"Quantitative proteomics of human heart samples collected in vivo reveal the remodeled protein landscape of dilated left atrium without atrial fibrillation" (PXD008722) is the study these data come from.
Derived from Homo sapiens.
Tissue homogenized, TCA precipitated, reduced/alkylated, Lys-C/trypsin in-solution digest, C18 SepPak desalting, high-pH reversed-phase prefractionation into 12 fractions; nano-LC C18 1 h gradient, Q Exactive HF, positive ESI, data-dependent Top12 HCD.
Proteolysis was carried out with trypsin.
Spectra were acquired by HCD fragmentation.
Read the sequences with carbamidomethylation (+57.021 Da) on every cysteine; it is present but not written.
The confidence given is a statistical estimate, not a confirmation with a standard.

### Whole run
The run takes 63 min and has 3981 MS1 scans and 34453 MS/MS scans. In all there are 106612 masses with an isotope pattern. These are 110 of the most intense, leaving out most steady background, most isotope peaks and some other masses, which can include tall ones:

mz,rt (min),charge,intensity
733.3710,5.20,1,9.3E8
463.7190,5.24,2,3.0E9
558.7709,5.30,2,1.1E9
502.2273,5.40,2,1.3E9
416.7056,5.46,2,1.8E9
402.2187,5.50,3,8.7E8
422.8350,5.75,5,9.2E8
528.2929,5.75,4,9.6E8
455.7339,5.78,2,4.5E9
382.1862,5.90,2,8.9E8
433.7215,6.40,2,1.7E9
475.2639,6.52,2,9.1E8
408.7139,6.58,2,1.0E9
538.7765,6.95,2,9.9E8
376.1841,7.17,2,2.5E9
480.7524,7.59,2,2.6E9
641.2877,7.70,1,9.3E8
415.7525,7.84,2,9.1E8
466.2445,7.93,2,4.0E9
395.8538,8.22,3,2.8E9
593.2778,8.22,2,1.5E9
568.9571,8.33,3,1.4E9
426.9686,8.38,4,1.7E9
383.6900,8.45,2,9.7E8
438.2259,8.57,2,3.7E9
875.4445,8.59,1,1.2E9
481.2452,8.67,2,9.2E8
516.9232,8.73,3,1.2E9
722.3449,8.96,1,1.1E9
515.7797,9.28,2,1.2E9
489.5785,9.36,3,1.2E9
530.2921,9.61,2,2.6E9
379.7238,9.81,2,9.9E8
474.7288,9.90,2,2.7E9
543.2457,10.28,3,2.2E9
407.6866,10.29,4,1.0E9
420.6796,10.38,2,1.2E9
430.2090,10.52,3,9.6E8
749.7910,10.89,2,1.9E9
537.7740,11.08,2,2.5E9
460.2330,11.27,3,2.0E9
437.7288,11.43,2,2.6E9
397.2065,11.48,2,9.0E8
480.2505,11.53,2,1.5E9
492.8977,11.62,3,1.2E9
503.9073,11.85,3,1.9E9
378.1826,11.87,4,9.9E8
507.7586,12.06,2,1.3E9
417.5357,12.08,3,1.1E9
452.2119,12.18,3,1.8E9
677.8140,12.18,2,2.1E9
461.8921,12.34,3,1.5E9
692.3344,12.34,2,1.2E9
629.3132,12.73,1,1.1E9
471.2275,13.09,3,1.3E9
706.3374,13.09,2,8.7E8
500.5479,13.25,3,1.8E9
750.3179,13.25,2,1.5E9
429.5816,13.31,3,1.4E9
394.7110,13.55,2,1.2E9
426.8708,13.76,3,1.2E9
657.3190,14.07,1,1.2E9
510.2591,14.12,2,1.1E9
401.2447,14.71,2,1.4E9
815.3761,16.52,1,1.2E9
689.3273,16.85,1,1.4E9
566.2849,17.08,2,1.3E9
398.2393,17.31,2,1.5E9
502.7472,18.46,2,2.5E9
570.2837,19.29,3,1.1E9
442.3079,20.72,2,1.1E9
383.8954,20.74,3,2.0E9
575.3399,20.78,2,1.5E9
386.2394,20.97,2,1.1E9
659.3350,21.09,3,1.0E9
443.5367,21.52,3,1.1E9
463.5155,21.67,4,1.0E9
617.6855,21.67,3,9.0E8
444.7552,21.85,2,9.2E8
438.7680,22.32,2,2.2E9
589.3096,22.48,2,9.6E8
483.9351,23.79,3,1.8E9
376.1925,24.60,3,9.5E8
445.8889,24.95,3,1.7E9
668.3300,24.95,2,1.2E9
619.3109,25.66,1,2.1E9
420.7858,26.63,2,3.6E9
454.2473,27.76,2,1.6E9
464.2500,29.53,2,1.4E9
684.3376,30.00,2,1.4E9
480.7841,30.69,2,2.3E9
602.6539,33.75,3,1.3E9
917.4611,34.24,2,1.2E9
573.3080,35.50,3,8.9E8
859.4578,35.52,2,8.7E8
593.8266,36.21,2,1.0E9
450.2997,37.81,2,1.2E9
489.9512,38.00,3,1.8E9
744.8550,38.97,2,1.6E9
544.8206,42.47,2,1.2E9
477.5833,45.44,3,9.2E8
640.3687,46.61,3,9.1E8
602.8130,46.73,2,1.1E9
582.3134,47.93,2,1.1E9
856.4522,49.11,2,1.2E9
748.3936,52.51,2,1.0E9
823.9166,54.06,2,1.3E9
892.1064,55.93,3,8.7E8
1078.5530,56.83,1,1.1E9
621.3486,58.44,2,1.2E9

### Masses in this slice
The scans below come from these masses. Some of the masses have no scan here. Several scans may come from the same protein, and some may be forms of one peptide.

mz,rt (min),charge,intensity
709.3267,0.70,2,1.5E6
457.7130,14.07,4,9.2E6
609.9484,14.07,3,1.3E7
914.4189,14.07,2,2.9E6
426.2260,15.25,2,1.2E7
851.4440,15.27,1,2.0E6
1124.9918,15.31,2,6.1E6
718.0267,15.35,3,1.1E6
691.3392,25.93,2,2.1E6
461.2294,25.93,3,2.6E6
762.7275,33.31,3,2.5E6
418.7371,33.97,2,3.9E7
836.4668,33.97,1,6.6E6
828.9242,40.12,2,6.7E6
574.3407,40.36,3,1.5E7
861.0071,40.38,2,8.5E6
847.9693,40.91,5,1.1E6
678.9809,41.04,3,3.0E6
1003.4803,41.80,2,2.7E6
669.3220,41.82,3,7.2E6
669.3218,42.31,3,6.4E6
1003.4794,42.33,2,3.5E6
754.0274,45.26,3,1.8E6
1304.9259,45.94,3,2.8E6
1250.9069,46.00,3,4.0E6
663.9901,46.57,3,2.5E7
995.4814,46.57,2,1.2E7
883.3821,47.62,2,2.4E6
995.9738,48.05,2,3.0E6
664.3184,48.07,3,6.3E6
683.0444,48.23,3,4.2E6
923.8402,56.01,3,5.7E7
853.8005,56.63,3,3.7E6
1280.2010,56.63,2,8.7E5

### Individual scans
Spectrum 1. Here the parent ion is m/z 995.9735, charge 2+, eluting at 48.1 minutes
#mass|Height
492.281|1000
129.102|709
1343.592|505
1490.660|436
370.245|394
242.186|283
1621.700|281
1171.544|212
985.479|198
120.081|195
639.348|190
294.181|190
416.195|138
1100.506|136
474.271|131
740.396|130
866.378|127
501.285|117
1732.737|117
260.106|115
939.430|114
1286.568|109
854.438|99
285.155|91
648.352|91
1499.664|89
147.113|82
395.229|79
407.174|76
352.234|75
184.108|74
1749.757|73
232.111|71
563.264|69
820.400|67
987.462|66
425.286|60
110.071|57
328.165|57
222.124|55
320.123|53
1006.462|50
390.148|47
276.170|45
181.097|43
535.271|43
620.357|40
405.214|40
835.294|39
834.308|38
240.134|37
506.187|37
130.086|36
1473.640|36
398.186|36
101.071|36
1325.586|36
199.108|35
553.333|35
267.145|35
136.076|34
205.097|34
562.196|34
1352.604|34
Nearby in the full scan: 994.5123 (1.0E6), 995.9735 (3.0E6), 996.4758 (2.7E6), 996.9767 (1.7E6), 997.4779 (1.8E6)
Top candidate: LKQMFGN[Deamidated]ADMNTFPTFK (prob. 0.99)
Interpreted peaks: 101.071 imm Q; 120.081 imm F; 129.102 y1-H2O; 130.086 y1-NH3; 147.113 y1; 181.097 PT-H2O internal; 199.108 PT internal; 205.097 FG internal; 232.111 QM-CO internal; 242.186 b2; 260.106 QM internal; 276.170 y2-H2O; 294.181 y2; 320.123 FGN[Deamidated] internal; 352.234 b3-H2O; 370.245 b3; 395.229 y3; 407.174 QMF internal; 474.271 y4-H2O; 492.281 y4; 501.285 b4; 535.271 KQMF internal; 620.357 a5; 639.348 y5; 648.352 b5; 740.396 y6; 820.400 b7; 854.438 y7; 866.378 y15-H2O²⁺; 939.430 y16²⁺; 985.479 y8; 987.462 prec-NH3²⁺; 1006.462 b9; 1100.506 y9; 1171.544 y10; 1286.568 y11; 1325.586 y12-H2O; 1343.592 y12; 1352.604 b12; 1473.640 y13-NH3; 1490.660 y13; 1499.664 b13; 1621.700 y14; 1732.737 y15-NH3; 1749.757 y15

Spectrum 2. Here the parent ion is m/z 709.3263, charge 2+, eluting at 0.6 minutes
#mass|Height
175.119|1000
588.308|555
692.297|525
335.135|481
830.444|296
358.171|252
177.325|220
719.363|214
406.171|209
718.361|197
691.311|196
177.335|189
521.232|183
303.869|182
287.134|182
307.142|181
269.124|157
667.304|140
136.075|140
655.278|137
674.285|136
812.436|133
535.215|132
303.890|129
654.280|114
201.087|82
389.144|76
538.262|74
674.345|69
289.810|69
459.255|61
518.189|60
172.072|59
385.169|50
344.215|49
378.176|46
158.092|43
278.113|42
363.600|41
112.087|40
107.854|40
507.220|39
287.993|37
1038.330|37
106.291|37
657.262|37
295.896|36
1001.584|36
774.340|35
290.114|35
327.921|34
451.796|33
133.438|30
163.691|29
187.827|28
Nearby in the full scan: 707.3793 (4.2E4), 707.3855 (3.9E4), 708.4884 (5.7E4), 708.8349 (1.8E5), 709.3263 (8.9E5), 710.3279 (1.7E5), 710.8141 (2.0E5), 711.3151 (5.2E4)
Top candidate: no peptide assigned

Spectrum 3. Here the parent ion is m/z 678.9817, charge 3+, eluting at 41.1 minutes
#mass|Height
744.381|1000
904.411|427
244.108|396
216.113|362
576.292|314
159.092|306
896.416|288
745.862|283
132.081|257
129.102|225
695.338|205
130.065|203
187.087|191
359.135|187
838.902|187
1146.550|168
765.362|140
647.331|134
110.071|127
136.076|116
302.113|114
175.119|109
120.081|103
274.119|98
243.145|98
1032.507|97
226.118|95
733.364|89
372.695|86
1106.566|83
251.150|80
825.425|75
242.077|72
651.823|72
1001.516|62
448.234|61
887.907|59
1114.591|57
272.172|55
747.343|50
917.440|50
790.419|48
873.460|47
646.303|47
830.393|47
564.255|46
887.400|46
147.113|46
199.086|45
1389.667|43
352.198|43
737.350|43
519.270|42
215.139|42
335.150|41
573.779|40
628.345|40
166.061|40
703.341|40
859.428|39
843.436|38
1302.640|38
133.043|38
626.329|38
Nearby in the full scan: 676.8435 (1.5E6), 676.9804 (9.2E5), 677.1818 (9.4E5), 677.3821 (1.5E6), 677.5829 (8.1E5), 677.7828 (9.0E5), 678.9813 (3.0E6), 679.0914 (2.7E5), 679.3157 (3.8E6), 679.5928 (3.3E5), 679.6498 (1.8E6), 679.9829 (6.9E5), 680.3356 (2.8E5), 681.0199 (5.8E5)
Top candidate: GWDWTSGVNKCPAGALCR (prob. 0.99)
Interpreted peaks: 133.043 imm C(cam); 159.092 imm W; 175.119 y1; 216.113 a2; 226.118 PAG internal; 243.145 NK internal; 244.108 b2; 274.119 WD-CO internal; 302.113 WD internal; 335.150 y2; 359.135 b3; 372.695 y7²⁺; 448.234 y3; 519.270 y4; 573.779 y10²⁺; 576.292 y5; 647.331 y6; 651.823 y12²⁺; 695.338 y13²⁺; 737.350 y14-NH3²⁺; 744.381 y7; 745.862 y14²⁺; 830.393 y15-NH3²⁺; 838.902 y15²⁺; 887.907 y16-NH3²⁺; 896.416 y16²⁺; 904.411 y8; 1032.507 y9; 1146.550 y10; 1302.640 y12; 1389.667 y13

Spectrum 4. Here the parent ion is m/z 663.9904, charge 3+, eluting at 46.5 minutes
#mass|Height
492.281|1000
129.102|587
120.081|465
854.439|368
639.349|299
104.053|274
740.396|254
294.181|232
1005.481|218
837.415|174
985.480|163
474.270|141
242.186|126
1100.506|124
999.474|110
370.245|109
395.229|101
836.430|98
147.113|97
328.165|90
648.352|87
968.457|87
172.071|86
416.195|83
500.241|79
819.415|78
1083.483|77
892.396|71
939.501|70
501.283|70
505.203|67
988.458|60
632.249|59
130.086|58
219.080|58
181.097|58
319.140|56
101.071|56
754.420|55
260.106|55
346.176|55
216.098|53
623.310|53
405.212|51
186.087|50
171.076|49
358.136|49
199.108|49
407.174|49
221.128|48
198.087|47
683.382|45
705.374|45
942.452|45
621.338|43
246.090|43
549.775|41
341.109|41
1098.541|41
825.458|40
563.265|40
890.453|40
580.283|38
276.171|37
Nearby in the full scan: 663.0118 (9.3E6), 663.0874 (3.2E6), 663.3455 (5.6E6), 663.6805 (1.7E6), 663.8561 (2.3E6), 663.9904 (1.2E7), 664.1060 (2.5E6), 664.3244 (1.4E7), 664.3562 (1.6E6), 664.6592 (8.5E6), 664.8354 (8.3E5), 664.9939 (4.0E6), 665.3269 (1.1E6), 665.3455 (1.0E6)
Compared with scan 1, this peptide measures about 0.98 Da lighter. The peaks in common include that scan's y2, y3, y4, y5, y6, y7, y8 and y9. Moved by the same mass: scan 1's b7 to 819.415, b9 to 1005.481.
Top candidate: LKQMFGNADMNTFPTFK (prob. 0.99)
Interpreted peaks: 101.071 imm Q; 104.053 imm M; 120.081 imm F; 129.102 y1-H2O; 130.086 y1-NH3; 147.113 y1; 172.071 GN internal; 181.097 PT-H2O internal; 186.087 NA internal; 198.087 NT-H2O internal; 199.108 PT internal; 216.098 NT internal; 242.186 b2; 246.090 MN internal; 260.106 QM internal; 276.171 y2-H2O; 294.181 y2; 319.140 FGN internal; 328.165 TFP-H2O internal; 346.176 TFP internal; 358.136 GNAD internal; 370.245 b3; 395.229 y3; 407.174 QMF internal; 474.270 y4-H2O; 492.281 y4; 501.283 b4; 621.338 y5-H2O; 639.349 y5; 648.352 b5; 705.374 b6; 740.396 y6; 819.415 b7; 836.430 y7-H2O; 837.415 y7-NH3; 854.439 y7; 890.453 b8; 968.457 y8-NH3; 985.480 y8; 988.458 b9-NH3; 1005.481 b9; 1083.483 y9-NH3; 1100.506 y9

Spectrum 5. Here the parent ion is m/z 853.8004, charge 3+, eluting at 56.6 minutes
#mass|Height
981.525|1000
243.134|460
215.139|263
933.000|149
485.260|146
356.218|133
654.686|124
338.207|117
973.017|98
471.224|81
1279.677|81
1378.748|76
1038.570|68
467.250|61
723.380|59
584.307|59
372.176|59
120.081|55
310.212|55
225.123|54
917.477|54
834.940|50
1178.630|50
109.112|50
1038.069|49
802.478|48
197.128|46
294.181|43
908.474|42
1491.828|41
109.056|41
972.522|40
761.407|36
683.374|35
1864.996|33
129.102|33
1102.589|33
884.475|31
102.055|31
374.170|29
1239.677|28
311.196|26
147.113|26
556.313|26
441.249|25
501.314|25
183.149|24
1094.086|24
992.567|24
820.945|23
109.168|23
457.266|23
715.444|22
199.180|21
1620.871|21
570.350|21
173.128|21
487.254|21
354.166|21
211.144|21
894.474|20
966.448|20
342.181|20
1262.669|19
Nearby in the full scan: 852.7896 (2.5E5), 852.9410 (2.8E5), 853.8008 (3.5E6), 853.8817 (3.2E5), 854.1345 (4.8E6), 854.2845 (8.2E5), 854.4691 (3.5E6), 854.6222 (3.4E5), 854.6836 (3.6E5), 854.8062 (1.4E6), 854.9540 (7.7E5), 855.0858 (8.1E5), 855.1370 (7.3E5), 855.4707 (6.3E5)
Top candidate: ELIELPPFEIVTGERLPANFFK (prob. 0.99)
Interpreted peaks: 102.055 a1; 120.081 imm F; 129.102 y1-H2O; 147.113 y1; 183.149 LP-CO internal; 211.144 LP internal; 215.139 a2; 225.123 b2-H2O; 243.134 b2; 294.181 y2; 338.207 b3-H2O; 342.181 PPF internal; 356.218 b3; 374.170 PFE internal; 441.249 y3; 457.266 a4; 467.250 b4-H2O; 471.224 PPFE internal; 485.260 b4; 487.254 PFEI internal; 584.307 PPFEI internal; 683.374 PPFEIV internal; 723.380 y6; 884.475 y15²⁺; 933.000 y16²⁺; 972.522 y17-H2O²⁺; 973.017 y17-NH3²⁺; 981.525 y17²⁺; 992.567 y8; 1038.069 y18²⁺; 1038.570 y18²⁺ isotope; 1094.086 y19-NH3²⁺; 1102.589 y19²⁺; 1178.630 y10; 1279.677 y11; 1378.748 y12; 1491.828 y13; 1620.871 y14; 1864.996 y16

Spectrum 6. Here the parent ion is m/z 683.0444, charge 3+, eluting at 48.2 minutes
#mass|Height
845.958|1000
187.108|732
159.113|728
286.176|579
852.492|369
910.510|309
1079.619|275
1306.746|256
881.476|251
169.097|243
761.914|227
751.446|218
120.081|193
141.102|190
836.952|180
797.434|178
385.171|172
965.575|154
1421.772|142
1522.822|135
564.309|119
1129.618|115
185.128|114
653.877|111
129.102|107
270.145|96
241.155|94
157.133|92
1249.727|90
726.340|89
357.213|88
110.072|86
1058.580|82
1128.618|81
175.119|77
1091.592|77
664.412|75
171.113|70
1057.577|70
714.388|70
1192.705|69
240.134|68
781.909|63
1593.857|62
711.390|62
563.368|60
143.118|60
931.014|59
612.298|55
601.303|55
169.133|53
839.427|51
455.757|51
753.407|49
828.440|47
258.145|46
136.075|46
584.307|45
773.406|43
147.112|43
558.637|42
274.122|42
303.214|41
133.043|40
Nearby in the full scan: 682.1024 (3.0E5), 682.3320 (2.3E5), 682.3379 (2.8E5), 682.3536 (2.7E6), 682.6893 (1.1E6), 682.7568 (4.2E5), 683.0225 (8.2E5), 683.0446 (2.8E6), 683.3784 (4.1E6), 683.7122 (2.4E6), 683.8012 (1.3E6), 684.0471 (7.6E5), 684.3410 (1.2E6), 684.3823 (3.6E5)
Top candidate: SVVAPATDGGLNLTSTFLRK (prob. 0.99)
Interpreted peaks: 120.081 imm F; 129.102 y1-H2O; 143.118 VA-CO internal; 147.112 y1; 159.113 a2; 169.097 b2-H2O; 171.113 VA internal; 187.108 b2; 240.134 APA internal; 270.145 PAT internal; 286.176 b3; 303.214 y2; 357.213 b4; 385.171 PATD internal; 563.368 y4; 653.877 y12²⁺; 664.412 y5; 711.390 y13²⁺; 751.446 y6; 753.407 y14-NH3²⁺; 761.914 y14²⁺; 797.434 y15²⁺; 836.952 y16-H2O²⁺; 845.958 y16²⁺; 852.492 y7; 881.476 y17²⁺; 931.014 y18²⁺; 965.575 y8; 1079.619 y9; 1192.705 y10; 1249.727 y11; 1306.746 y12; 1421.772 y13; 1522.822 y14; 1593.857 y15

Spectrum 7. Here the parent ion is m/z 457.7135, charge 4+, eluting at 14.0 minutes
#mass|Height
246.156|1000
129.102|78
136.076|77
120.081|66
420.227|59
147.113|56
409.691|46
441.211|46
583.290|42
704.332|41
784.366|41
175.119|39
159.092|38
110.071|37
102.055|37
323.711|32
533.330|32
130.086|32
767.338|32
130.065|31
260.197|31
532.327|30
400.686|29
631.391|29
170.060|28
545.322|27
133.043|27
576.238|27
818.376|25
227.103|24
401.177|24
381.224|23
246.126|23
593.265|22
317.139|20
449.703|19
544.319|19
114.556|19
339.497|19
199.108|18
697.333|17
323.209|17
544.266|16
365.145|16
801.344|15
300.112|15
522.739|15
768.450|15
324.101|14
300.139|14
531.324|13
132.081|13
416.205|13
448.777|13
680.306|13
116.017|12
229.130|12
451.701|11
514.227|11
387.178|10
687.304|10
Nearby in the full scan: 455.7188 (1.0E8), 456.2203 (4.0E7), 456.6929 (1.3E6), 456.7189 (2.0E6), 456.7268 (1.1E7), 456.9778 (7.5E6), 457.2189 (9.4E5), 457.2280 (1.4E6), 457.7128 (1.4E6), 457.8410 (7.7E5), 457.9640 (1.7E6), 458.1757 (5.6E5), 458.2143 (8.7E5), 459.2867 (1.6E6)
Top candidate: CRVCKNPESNYCLK (prob. 0.99)
Interpreted peaks: 102.055 imm E; 129.102 y1-H2O; 130.086 y1-NH3; 133.043 a1; 136.076 imm Y; 147.113 y1; 260.197 y2; 300.112 b2-NH3; 317.139 b2; 365.145 SNY internal; 400.686 b6-H2O²⁺; 401.177 b6-NH3²⁺; 409.691 b6²⁺; 416.205 b3; 420.227 y3; 449.703 b7-NH3²⁺; 514.227 b8-NH3²⁺; 522.739 b8²⁺; 576.238 b4; 583.290 y4; 680.306 y5-NH3; 687.304 b5-NH3; 697.333 y5; 704.332 b5; 767.338 y6-NH3; 784.366 y6; 801.344 b6-NH3; 818.376 b6

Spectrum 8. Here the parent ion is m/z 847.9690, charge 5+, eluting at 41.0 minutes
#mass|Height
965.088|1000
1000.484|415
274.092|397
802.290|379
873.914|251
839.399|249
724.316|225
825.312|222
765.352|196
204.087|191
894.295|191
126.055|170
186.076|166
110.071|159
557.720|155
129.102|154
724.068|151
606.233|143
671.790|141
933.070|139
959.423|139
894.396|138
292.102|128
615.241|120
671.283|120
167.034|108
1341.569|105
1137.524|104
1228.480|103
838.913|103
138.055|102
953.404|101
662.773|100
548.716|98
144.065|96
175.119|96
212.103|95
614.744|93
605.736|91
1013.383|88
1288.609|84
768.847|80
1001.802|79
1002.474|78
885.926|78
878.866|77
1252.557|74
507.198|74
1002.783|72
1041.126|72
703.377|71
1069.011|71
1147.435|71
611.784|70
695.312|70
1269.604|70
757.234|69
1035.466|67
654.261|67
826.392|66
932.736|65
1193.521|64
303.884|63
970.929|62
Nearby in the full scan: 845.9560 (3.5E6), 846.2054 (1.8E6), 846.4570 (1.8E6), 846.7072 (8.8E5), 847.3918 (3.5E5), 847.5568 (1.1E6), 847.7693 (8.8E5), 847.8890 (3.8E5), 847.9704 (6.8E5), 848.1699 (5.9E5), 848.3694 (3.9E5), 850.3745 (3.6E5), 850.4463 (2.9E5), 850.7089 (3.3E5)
Top candidate: GCGQHFDPNTNLPDSCCHHPGVPIFHDALKGWSCCR selected as M+2 (prob. 0.90)
Interpreted peaks: 110.071 imm H; 175.119 y1; 212.103 PN internal; 507.198 b9²⁺; 548.716 b10-H2O²⁺; 557.720 b10²⁺; 605.736 b11-H2O²⁺; 606.233 b11-NH3²⁺; 614.744 b11²⁺; 615.241 b11²⁺ isotope; 662.773 b12-NH3²⁺; 671.283 b12²⁺; 671.790 b12²⁺ isotope; 695.312 y11²⁺; 757.234 PDSCCH internal; 768.847 y12²⁺; 802.290 b7; 825.312 y6; 873.914 y14²⁺; 894.396 y22³⁺; 932.736 y23³⁺; 933.070 y23³⁺ isotope; 953.404 y7; 965.088 y24³⁺; 1000.484 y17²⁺; 1002.783 y25³⁺; 1013.383 b9; 1069.011 y18²⁺; 1137.524 y9; 1228.480 b11; 1252.557 y10; 1341.569 b12

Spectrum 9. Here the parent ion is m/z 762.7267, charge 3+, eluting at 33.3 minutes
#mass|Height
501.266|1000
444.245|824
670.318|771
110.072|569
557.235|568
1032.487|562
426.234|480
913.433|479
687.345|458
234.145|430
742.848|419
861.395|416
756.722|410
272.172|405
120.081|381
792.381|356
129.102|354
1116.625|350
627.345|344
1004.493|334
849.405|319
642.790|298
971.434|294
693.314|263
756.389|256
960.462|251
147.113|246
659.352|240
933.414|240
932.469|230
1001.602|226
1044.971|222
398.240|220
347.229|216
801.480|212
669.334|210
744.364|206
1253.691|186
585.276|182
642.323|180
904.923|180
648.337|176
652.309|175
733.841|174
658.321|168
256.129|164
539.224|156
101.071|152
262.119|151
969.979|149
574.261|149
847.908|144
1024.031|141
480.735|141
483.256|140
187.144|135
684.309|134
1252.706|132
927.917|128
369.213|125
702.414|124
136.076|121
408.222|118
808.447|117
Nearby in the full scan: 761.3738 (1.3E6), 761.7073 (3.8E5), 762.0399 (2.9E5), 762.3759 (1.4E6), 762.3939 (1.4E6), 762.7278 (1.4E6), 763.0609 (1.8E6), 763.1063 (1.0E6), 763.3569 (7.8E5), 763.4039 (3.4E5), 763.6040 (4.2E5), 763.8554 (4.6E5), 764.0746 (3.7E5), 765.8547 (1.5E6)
Top candidate: unknown

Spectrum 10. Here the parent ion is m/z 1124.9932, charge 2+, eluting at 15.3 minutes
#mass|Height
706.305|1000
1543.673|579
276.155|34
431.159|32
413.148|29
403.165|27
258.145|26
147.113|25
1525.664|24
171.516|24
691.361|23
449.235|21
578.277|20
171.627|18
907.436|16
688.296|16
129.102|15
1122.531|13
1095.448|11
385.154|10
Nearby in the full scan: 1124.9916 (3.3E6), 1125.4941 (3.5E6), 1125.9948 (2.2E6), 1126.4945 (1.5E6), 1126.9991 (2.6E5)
Top candidate: no reliable match

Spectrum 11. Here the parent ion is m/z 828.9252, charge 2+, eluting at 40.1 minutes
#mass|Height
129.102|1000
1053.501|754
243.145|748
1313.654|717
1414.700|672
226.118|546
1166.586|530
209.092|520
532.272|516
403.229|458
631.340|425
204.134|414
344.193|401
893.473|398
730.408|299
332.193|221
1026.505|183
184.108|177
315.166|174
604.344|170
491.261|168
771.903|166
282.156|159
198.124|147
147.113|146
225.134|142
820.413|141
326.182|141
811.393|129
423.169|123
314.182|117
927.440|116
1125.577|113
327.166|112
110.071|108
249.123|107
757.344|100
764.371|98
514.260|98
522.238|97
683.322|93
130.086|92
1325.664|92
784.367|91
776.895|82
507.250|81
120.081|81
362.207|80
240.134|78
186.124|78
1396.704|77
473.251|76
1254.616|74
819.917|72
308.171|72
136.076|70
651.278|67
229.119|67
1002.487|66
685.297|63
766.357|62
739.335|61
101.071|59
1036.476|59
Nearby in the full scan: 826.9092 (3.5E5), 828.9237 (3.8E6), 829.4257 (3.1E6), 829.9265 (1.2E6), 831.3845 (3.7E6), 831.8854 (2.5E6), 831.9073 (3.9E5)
Top candidate: NKTFLCYVVEAQGK (prob. 0.99)
Interpreted peaks: 101.071 imm Q; 120.081 imm F; 129.102 y1-H2O; 130.086 y1-NH3; 136.076 imm Y; 147.113 y1; 186.124 y2-H2O; 204.134 y2; 225.134 b2-H2O; 226.118 b2-NH3; 229.119 VE internal; 243.145 b2; 249.123 TF internal; 314.182 y3-H2O; 315.166 y3-NH3; 326.182 b3-H2O; 327.166 b3-NH3; 332.193 y3; 344.193 b3; 362.207 TFL internal; 403.229 y4; 423.169 CYV internal; 473.251 b4-H2O; 491.261 b4; 514.260 y5-H2O; 522.238 TFLC internal; 532.272 y5; 604.344 b5; 631.340 y6; 730.408 y7; 764.371 b6; 771.903 y13²⁺; 819.917 prec-H2O²⁺; 820.413 prec-NH3²⁺; 893.473 y8; 927.440 b7; 1026.505 b8; 1036.476 y9-NH3; 1053.501 y9; 1125.577 b9; 1166.586 y10; 1254.616 b10; 1313.654 y11; 1325.664 b11; 1396.704 y12-H2O; 1414.700 y12

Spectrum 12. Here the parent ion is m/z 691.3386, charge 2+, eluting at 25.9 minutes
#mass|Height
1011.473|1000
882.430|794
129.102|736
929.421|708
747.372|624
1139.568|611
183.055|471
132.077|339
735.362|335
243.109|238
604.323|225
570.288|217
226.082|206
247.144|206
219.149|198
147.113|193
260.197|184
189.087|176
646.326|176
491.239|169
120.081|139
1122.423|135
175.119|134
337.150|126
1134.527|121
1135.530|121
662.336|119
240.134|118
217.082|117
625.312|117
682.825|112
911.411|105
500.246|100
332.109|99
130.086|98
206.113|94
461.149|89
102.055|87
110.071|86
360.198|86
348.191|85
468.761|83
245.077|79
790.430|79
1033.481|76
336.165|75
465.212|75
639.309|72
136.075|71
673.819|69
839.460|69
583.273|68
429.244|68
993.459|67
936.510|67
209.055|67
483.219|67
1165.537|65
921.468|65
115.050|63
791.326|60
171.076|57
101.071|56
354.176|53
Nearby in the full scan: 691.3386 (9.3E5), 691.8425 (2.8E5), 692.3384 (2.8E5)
Top candidate: NQKEFMLMNAR (prob. 0.99)
Interpreted peaks: 101.071 imm Q; 102.055 imm E; 120.081 imm F; 175.119 y1; 226.082 b2-NH3; 243.109 b2; 354.176 b3-NH3; 360.198 y3; 483.219 b4-NH3; 491.239 y4; 500.246 b4; 570.288 y9²⁺; 604.323 y5; 625.312 y10-H2O²⁺; 682.825 prec-NH3²⁺; 735.362 y6; 882.430 y7; 993.459 y8-H2O; 1011.473 y8; 1139.568 y9

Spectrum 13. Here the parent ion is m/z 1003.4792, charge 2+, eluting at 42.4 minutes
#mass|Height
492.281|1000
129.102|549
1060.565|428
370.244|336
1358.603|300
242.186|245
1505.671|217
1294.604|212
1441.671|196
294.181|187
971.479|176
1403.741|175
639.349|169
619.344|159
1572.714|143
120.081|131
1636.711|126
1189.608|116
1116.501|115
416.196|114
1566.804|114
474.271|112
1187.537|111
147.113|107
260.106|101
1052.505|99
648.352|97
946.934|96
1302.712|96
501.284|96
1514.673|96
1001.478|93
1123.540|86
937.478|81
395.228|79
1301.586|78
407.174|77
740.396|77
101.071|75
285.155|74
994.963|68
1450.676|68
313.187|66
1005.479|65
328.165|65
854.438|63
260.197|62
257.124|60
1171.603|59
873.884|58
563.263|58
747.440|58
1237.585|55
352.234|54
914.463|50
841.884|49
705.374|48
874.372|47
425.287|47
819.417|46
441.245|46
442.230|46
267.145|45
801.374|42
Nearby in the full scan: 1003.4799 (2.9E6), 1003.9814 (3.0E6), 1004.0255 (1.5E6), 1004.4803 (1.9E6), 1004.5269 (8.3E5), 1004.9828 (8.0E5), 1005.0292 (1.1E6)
Compared with scan 4, the neutral mass is about 15.99 Da heavier. Recurring here: that scan's b9, y1, y2, y3, y4, y5, y6 and y7. Shifted by that mass: scan 4's y8 to 1001.478, y9 to 1116.501.
Top candidate: LKQMFGNADM[Oxidation]NTFPTFK (prob. 0.99)
Interpreted peaks: 101.071 imm Q; 120.081 imm F; 129.102 y1-H2O; 147.113 y1; 242.186 b2; 260.106 QM internal; 294.181 y2; 352.234 b3-H2O; 370.244 b3; 395.228 y3; 407.174 QMF internal; 474.271 y4-H2O; 492.281 y4; 501.284 b4; 639.349 y5; 648.352 b5; 705.374 b6; 740.396 y6; 819.417 b7; 854.438 y7; 873.884 y15-H2O²⁺; 874.372 y15-NH3²⁺; 937.478 y8-CH4SO; 946.934 y16²⁺; 971.479 prec-CH4SO²⁺; 994.963 prec-NH3²⁺; 1001.478 y8; 1005.479 b9; 1052.505 y9-CH4SO; 1116.501 y9; 1123.540 y10-CH4SO; 1187.537 y10; 1237.585 y11-CH4SO; 1294.604 y12-CH4SO; 1301.586 y11; 1358.603 y12; 1441.671 y13-CH4SO; 1450.676 b13-CH4SO; 1505.671 y13; 1514.673 b13; 1572.714 y14-CH4SO; 1636.711 y14
Probable second peptide in the scan: ALQQYTLEPSEKPFDLK, 2+, precursor 1004.03. Ions: 260.197 y2; 313.187 b3; 441.245 b4; 619.344 y5; 747.440 y6; 1060.565 y9; 1189.608 y10; 1403.741 y12; 1566.804 y13

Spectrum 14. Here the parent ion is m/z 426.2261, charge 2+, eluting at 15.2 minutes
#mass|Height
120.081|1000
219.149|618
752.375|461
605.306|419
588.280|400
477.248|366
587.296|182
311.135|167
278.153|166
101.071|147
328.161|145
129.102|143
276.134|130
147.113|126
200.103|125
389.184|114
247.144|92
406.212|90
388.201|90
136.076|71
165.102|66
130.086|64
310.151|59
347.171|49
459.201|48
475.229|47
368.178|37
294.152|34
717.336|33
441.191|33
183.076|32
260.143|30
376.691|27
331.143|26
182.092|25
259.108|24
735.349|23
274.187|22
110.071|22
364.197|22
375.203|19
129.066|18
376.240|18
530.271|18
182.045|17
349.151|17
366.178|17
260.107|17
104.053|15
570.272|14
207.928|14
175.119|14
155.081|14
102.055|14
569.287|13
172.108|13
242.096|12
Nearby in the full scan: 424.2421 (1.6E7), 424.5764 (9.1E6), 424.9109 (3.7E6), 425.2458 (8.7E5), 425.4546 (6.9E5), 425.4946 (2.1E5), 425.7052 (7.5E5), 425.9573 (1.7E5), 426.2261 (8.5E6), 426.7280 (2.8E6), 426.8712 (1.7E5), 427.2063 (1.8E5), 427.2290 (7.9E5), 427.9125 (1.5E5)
Top candidate: VFQAQMK (prob. 0.99)
Interpreted peaks: 101.071 imm Q; 104.053 imm M; 120.081 imm F; 129.102 y1-H2O; 130.086 y1-NH3; 147.113 y1; 172.108 QA-CO internal; 200.103 QA internal; 219.149 a2; 247.144 b2; 260.107 QM internal; 260.143 y2-H2O; 276.134 FQ internal; 278.153 y2; 328.161 QAQ internal; 331.143 AQM internal; 347.171 FQA internal; 368.178 y6-NH3²⁺; 375.203 b3; 376.691 y6²⁺; 388.201 y3-H2O; 389.184 y3-NH3; 406.212 y3; 459.201 QAQM internal; 475.229 FQAQ internal; 477.248 y4; 588.280 y5-NH3; 605.306 y5; 735.349 y6-NH3; 752.375 y6

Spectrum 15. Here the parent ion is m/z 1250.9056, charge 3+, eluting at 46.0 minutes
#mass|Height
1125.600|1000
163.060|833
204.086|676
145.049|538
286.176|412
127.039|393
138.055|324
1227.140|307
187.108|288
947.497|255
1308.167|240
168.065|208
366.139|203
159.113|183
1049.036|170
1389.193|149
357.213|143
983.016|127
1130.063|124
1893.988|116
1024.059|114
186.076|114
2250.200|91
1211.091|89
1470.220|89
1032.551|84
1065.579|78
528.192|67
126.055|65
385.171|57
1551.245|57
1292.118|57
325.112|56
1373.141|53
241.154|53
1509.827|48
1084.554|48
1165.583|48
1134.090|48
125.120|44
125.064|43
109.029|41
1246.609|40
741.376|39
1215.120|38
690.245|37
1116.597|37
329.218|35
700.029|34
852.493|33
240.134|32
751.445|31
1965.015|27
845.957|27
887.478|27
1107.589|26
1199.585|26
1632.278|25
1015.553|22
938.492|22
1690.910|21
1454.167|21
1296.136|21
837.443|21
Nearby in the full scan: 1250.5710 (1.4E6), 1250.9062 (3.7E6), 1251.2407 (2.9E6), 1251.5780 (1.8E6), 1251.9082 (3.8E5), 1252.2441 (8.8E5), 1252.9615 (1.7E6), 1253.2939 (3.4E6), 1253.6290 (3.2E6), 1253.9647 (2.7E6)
Top candidate: SVVAPATDGGLN[Glycan:HexNAc2Hex8]LTSTFLRK selected as M+1 (prob. 0.90)
Interpreted peaks: 138.055 HexNAc fragment oxonium; 159.113 a2; 168.065 HexNAc-2H2O oxonium; 186.076 HexNAc-H2O oxonium; 187.108 b2; 204.086 HexNAc oxonium; 240.134 APA internal; 286.176 b3; 329.218 a4; 357.213 b4; 366.139 HexHexNAc oxonium; 385.171 PATD internal; 528.192 Hex2HexNAc oxonium; 741.376 b8; 751.445 y6; 837.443 y16-NH3²⁺; 845.957 y16²⁺; 852.493 y7; 1024.059 Y0²⁺; 1125.600 Y1²⁺; 1227.140 Y2²⁺; 1308.167 Y3²⁺; 1389.193 Y4²⁺; 1470.220 Y5²⁺; 1690.910 y16; 2250.200 Y1

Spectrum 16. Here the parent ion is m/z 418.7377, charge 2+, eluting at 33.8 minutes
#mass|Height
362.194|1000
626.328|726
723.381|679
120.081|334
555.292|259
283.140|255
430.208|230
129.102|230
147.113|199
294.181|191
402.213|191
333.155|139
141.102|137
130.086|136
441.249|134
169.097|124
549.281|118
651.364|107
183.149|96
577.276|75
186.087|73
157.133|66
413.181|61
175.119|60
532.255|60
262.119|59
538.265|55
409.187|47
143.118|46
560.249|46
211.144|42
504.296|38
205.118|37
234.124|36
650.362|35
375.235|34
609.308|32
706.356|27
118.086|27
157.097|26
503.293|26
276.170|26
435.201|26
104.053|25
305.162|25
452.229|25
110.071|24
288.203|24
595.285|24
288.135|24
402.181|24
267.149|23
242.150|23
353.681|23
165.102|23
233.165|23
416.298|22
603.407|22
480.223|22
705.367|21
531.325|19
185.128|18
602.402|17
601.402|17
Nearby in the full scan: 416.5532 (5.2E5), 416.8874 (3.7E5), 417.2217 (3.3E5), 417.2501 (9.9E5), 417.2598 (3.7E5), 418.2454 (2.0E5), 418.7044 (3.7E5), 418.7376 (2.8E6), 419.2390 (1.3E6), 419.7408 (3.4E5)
Relative to scan 5, the neutral mass is about 1722.92 Da lighter. Recurring here: scan 5's y1, y2, y3 and y6.
Top candidate: LPANFFK (prob. 0.99)
Interpreted peaks: 120.081 imm F; 129.102 y1-H2O; 130.086 y1-NH3; 141.102 PA-CO internal; 147.113 y1; 169.097 PA internal; 183.149 a2; 186.087 AN internal; 211.144 b2; 234.124 NF-CO internal; 262.119 NF internal; 276.170 y2-H2O; 283.140 PAN internal; 294.181 y2; 333.155 ANF internal; 353.681 y6-NH3²⁺; 362.194 y6²⁺; 409.187 NFF internal; 430.208 PANF internal; 441.249 y3; 480.223 ANFF internal; 538.265 y4-NH3; 555.292 y4; 577.276 PANFF internal; 609.308 y5-NH3; 626.328 y5; 706.356 y6-NH3; 723.381 y6

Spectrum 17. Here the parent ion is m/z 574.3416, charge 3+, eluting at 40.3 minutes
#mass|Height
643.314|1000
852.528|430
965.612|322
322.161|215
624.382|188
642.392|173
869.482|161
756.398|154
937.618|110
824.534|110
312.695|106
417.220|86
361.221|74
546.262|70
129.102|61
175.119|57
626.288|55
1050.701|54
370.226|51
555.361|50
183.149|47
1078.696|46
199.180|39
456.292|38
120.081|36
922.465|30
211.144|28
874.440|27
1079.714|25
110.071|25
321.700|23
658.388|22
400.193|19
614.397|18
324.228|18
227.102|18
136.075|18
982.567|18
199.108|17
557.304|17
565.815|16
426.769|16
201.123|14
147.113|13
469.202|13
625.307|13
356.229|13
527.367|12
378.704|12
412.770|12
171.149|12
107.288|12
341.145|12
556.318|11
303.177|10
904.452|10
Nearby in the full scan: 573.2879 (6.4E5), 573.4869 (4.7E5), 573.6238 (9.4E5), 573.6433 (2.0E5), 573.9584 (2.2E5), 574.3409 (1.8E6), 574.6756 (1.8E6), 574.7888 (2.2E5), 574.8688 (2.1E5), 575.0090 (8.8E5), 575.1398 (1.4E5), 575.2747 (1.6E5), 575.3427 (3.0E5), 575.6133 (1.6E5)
Top candidate: RSIVVSPILIPENQR (prob. 0.99)
Interpreted peaks: 175.119 y1; 183.149 PI-CO internal; 199.108 PE-CO internal; 201.123 SI internal; 211.144 PI internal; 227.102 PE internal; 303.177 y2; 312.695 b6-H2O²⁺; 321.700 b6²⁺; 322.161 y5²⁺; 324.228 PIL internal; 341.145 PEN internal; 361.221 b7-H2O²⁺; 370.226 b7²⁺; 378.704 y6²⁺; 400.193 y3-NH3; 417.220 y3; 426.769 b8²⁺; 456.292 b4; 469.202 PENQ internal; 527.367 a5; 546.262 y4; 555.361 b5; 614.397 a6; 624.382 b6-H2O; 625.307 y5-H2O; 626.288 y5-NH3; 642.392 b6; 643.314 y5; 756.398 y6; 824.534 a8; 852.528 b8; 869.482 y7; 937.618 a9; 965.612 b9; 982.567 y8; 1050.701 a10; 1078.696 b10

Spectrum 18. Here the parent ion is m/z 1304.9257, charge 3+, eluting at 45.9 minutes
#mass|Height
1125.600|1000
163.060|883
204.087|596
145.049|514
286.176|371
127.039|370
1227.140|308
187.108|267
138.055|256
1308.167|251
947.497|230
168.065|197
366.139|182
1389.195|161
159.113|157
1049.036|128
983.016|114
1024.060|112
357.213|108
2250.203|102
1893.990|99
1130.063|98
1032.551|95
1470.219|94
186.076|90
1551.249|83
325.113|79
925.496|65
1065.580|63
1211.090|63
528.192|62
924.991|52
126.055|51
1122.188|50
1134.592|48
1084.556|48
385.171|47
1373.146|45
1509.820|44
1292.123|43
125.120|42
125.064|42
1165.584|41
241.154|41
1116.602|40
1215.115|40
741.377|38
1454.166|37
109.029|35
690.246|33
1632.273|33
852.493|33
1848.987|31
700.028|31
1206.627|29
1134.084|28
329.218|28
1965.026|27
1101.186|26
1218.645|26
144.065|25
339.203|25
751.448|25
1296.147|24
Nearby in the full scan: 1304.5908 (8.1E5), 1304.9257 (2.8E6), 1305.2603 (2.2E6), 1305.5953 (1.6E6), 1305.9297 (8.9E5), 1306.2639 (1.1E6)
Top candidate: SVVAPATDGGLN[Glycan:HexNAc2Hex9]LTSTFLRK selected as M+1 (prob. 0.90)
Interpreted peaks: 138.055 HexNAc fragment oxonium; 144.065 HexNAc fragment oxonium; 159.113 a2; 168.065 HexNAc-2H2O oxonium; 186.076 HexNAc-H2O oxonium; 187.108 b2; 204.087 HexNAc oxonium; 286.176 b3; 329.218 a4; 339.203 b4-H2O; 357.213 b4; 366.139 HexHexNAc oxonium; 385.171 PATD internal; 528.192 Hex2HexNAc oxonium; 741.377 b8; 751.448 y6; 852.493 y7; 1024.060 Y0²⁺; 1125.600 Y1²⁺; 1227.140 Y2²⁺; 1308.167 Y3²⁺; 1389.195 Y4²⁺; 1470.219 Y5²⁺; 2250.203 Y1

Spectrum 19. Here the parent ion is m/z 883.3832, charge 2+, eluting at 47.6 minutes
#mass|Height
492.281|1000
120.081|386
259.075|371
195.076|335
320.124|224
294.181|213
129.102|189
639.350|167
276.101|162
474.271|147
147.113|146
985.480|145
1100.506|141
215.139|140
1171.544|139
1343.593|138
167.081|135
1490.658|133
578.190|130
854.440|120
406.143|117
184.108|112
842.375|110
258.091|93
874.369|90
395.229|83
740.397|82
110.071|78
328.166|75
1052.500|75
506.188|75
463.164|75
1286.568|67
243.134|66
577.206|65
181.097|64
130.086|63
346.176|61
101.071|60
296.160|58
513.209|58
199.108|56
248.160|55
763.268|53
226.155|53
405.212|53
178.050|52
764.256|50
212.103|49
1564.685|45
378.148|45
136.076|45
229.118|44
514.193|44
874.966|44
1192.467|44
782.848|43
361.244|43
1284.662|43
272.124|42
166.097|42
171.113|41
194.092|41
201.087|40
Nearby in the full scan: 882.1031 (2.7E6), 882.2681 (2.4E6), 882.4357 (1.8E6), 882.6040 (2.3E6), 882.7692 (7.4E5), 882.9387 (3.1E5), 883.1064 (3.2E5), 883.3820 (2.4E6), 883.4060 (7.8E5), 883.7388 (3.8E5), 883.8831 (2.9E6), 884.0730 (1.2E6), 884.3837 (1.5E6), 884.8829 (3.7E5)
Against scan 1, the neutral mass is about 225.18 Da lighter. Shared peaks include that scan's y6, y7, y8, y9, y10, y11, y12 and y13. Moved by the same mass: scan 1's b4 to 276.101 (b2 here).
Top candidate: QM[Oxidation]FGN[Deamidated]ADMNTFPTFK (prob. 0.99)
Interpreted peaks: 101.071 a1; 120.081 imm F; 129.102 y1-H2O; 130.086 y1-NH3; 147.113 y1; 171.113 PT-CO internal; 181.097 PT-H2O internal; 199.108 PT internal; 212.103 b2-CH4SO; 258.091 b2-H2O; 259.075 b2-NH3; 276.101 b2; 294.181 y2; 320.124 FGN[Deamidated] internal; 328.166 TFP-H2O internal; 346.176 TFP internal; 395.229 y3; 406.143 b3-NH3; 463.164 b4-NH3; 474.271 y4-H2O; 492.281 y4; 577.206 b5-H2O; 578.190 b5-NH3; 639.350 y5; 740.397 y6; 763.268 b7-H2O; 764.256 b7-NH3; 854.440 y7; 874.369 prec-H2O²⁺; 985.480 y8; 1100.506 y9; 1171.544 y10; 1286.568 y11; 1343.593 y12; 1490.658 y13

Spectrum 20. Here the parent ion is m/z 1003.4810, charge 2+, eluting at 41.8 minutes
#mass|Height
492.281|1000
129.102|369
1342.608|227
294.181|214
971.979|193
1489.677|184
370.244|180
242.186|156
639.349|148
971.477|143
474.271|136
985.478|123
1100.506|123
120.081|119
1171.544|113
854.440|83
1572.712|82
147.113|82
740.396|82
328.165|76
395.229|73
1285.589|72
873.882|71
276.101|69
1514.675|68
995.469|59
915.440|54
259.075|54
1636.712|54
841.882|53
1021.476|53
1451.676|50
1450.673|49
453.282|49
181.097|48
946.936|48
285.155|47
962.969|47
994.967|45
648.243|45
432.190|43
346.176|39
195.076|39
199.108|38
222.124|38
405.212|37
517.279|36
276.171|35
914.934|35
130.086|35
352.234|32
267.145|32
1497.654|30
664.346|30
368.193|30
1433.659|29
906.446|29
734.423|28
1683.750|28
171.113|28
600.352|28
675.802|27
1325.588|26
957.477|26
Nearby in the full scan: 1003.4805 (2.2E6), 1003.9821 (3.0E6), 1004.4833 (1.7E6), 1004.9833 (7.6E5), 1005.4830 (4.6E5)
Same precursor as scan 13. A modification may sit on another residue here, which would move the fragments between the two sites. Shared peaks include scan 13's y2, y3, y4, y5, y6, y7, y14 and y16²⁺.
Top candidate: LKQM[Oxidation]FGNADMNTFPTFK (prob. 0.99)
Interpreted peaks: 120.081 imm F; 129.102 y1-H2O; 130.086 y1-NH3; 147.113 y1; 171.113 PT-CO internal; 181.097 PT-H2O internal; 199.108 PT internal; 242.186 b2; 276.101 QM[Oxidation] internal; 276.171 y2-H2O; 294.181 y2; 328.165 TFP-H2O internal; 346.176 TFP internal; 352.234 b3-H2O; 370.244 b3; 395.229 y3; 453.282 b4-CH4SO; 474.271 y4-H2O; 492.281 y4; 517.279 b4; 600.352 b5-CH4SO; 639.349 y5; 664.346 b5; 740.396 y6; 854.440 y7; 873.882 y15-H2O²⁺; 906.446 b8; 914.934 y16-CH4SO²⁺; 915.440 y16-CH4SO²⁺ isotope; 946.936 y16²⁺; 957.477 b9-CH4SO; 971.477 prec-CH4SO²⁺; 971.979 prec-CH4SO²⁺ isotope; 985.478 y8; 994.967 prec-NH3²⁺; 995.469 prec-NH3²⁺ isotope; 1021.476 b9; 1100.506 y9; 1171.544 y10; 1285.589 y11; 1325.588 y12-NH3; 1342.608 y12; 1450.673 b13-CH4SO; 1451.676 b13-CH4SO isotope; 1489.677 y13; 1497.654 b13-NH3; 1514.675 b13; 1572.712 y14-CH4SO; 1636.712 y14

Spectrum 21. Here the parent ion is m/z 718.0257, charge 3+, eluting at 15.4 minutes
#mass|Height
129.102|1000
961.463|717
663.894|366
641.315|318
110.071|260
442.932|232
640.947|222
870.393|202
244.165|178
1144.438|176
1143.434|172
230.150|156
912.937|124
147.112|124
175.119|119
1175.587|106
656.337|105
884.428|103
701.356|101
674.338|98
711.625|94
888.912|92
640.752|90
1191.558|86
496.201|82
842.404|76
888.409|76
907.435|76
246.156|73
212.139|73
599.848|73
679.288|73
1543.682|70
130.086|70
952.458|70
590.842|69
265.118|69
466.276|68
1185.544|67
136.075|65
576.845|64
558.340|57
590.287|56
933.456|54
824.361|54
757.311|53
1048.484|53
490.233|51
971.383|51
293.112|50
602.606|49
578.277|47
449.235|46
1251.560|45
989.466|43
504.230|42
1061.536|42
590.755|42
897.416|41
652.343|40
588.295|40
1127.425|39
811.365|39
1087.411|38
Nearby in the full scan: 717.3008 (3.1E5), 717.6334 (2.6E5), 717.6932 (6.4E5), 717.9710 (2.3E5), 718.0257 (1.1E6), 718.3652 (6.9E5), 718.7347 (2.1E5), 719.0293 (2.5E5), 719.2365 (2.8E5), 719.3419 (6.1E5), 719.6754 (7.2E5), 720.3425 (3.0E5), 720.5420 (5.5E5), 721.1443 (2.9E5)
Top candidate: TKPGPEDKLHDQCSPWKK selected as M+1 (prob. 0.90)
Interpreted peaks: 110.071 imm H; 129.102 y1-H2O; 130.086 y1-NH3; 147.112 y1; 212.139 b2-H2O; 230.150 b2; 496.201 PGPED internal; 558.340 y4; 641.315 y16³⁺; 884.428 y14²⁺; 912.937 y15²⁺; 933.456 y7; 952.458 y16-H2O²⁺; 961.463 y16²⁺; 1048.484 y8; 1185.544 y9

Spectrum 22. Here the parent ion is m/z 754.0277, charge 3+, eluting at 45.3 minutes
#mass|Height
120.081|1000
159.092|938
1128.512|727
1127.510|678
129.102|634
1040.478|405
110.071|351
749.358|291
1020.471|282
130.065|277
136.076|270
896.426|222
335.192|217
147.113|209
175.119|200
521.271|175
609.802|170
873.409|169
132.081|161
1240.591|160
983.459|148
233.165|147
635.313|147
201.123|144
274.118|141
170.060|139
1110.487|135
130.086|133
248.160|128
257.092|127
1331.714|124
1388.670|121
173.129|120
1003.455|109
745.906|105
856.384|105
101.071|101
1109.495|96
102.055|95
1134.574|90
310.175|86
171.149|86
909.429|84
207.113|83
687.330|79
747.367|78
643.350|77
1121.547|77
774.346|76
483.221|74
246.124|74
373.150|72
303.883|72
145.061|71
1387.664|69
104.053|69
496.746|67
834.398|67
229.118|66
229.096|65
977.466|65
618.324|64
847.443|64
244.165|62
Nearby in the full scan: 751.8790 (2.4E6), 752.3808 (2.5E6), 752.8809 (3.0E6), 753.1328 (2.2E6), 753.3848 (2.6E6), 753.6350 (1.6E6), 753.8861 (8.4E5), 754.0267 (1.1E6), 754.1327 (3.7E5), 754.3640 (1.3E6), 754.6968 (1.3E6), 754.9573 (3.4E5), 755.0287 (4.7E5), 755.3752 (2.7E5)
Top candidate: WSEGGKEVFISGSFNNWSTK (prob. 0.99)
Interpreted peaks: 102.055 imm E; 120.081 imm F; 129.102 y1-H2O; 130.086 y1-NH3; 145.061 SG internal; 147.113 y1; 159.092 imm W; 173.129 IS-CO internal; 201.123 IS internal; 229.118 EV internal; 246.124 a2; 248.160 y2; 274.118 b2; 335.192 y3; 521.271 y4; 635.313 y5; 749.358 y6; 774.346 b7; 856.384 b8-NH3; 873.409 b8; 896.426 y7; 983.459 y8; 1003.455 b9-NH3; 1020.471 b9; 1040.478 y9; 1109.495 y10-H2O; 1110.487 y10-NH3; 1127.510 y10; 1128.512 y10 isotope; 1240.591 y11; 1387.664 y12

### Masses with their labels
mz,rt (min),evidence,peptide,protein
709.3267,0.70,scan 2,not assigned,-
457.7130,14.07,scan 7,CRVCKNPESNYCLK,ADH1B
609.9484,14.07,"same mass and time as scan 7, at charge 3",CRVCKNPESNYCLK,ADH1B
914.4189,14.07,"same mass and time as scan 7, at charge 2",CRVCKNPESNYCLK,ADH1B
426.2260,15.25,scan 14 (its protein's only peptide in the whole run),VFQAQMK,ITGB1BP2 (rests on one peptide)
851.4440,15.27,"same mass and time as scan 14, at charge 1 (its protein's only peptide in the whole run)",VFQAQMK,ITGB1BP2 (rests on one peptide)
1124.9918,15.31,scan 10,not assigned,-
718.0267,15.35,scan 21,TKPGPEDKLHDQCSPWKK selected as M+1,FOLR2
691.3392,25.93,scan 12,NQKEFMLMNAR,PLGRKT
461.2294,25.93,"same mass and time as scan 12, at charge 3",NQKEFMLMNAR,PLGRKT
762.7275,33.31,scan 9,not assigned,-
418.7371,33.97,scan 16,LPANFFK,APOBEC2
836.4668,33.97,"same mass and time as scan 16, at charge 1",LPANFFK,APOBEC2
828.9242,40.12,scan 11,NKTFLCYVVEAQGK,APOBEC2
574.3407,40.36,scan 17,RSIVVSPILIPENQR,CDH13
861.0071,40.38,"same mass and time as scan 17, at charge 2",RSIVVSPILIPENQR,CDH13
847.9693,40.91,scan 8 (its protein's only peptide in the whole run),GCGQHFDPNTNLPDSCCHHPGVPIFHDALKGWSCCR selected as M+2,ITGB1BP2 (rests on one peptide)
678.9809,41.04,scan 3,GWDWTSGVNKCPAGALCR,FOLR2
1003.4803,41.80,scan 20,LKQM[Oxidation]FGNADMNTFPTFK,ATP5PF
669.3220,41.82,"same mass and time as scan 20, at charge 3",LKQM[Oxidation]FGNADMNTFPTFK,ATP5PF
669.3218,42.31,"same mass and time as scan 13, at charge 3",LKQMFGNADM[Oxidation]NTFPTFK,ATP5PF
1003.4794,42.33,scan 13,LKQMFGNADM[Oxidation]NTFPTFK,ATP5PF
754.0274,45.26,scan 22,WSEGGKEVFISGSFNNWSTK,PRKAB2
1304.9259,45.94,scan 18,SVVAPATDGGLN[Glycan:HexNAc2Hex9]LTSTFLRK selected as M+1,PTGDS
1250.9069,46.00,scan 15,SVVAPATDGGLN[Glycan:HexNAc2Hex8]LTSTFLRK selected as M+1,PTGDS
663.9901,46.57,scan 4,LKQMFGNADMNTFPTFK,ATP5PF
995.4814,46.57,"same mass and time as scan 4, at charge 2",LKQMFGNADMNTFPTFK,ATP5PF
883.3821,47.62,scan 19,QM[Oxidation]FGN[Deamidated]ADMNTFPTFK,ATP5PF
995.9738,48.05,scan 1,LKQMFGN[Deamidated]ADMNTFPTFK,ATP5PF
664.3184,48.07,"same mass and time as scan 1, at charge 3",LKQMFGN[Deamidated]ADMNTFPTFK,ATP5PF
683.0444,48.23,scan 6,SVVAPATDGGLNLTSTFLRK,PTGDS
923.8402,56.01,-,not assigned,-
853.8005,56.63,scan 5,ELIELPPFEIVTGERLPANFFK,APOBEC2
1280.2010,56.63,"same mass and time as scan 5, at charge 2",ELIELPPFEIVTGERLPANFFK,APOBEC2

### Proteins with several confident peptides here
- Scans 1, 4, 13, 19 and 20: 2 peptides of ATP synthase peripheral stalk subunit F6, mitochondrial (ATP5PF, P18859). These scans cover residues 78-94 of its 108 residues.
- Scans 3 and 21: 2 peptides of Folate receptor beta (FOLR2, P14207). These scans cover residues 39-56 and 153-170 of its 255 residues.
- Scans 5, 11 and 16: 3 peptides of C->U-editing enzyme APOBEC-2 (APOBEC2, Q9Y235). These scans cover residues 32-53 and 66-79 of its 224 residues.
- Scans 8 and 14: 2 peptides of Integrin beta-1-binding protein 2 (ITGB1BP2, Q9UKP3). These scans cover residues 9-44 and 263-269 of its 347 residues.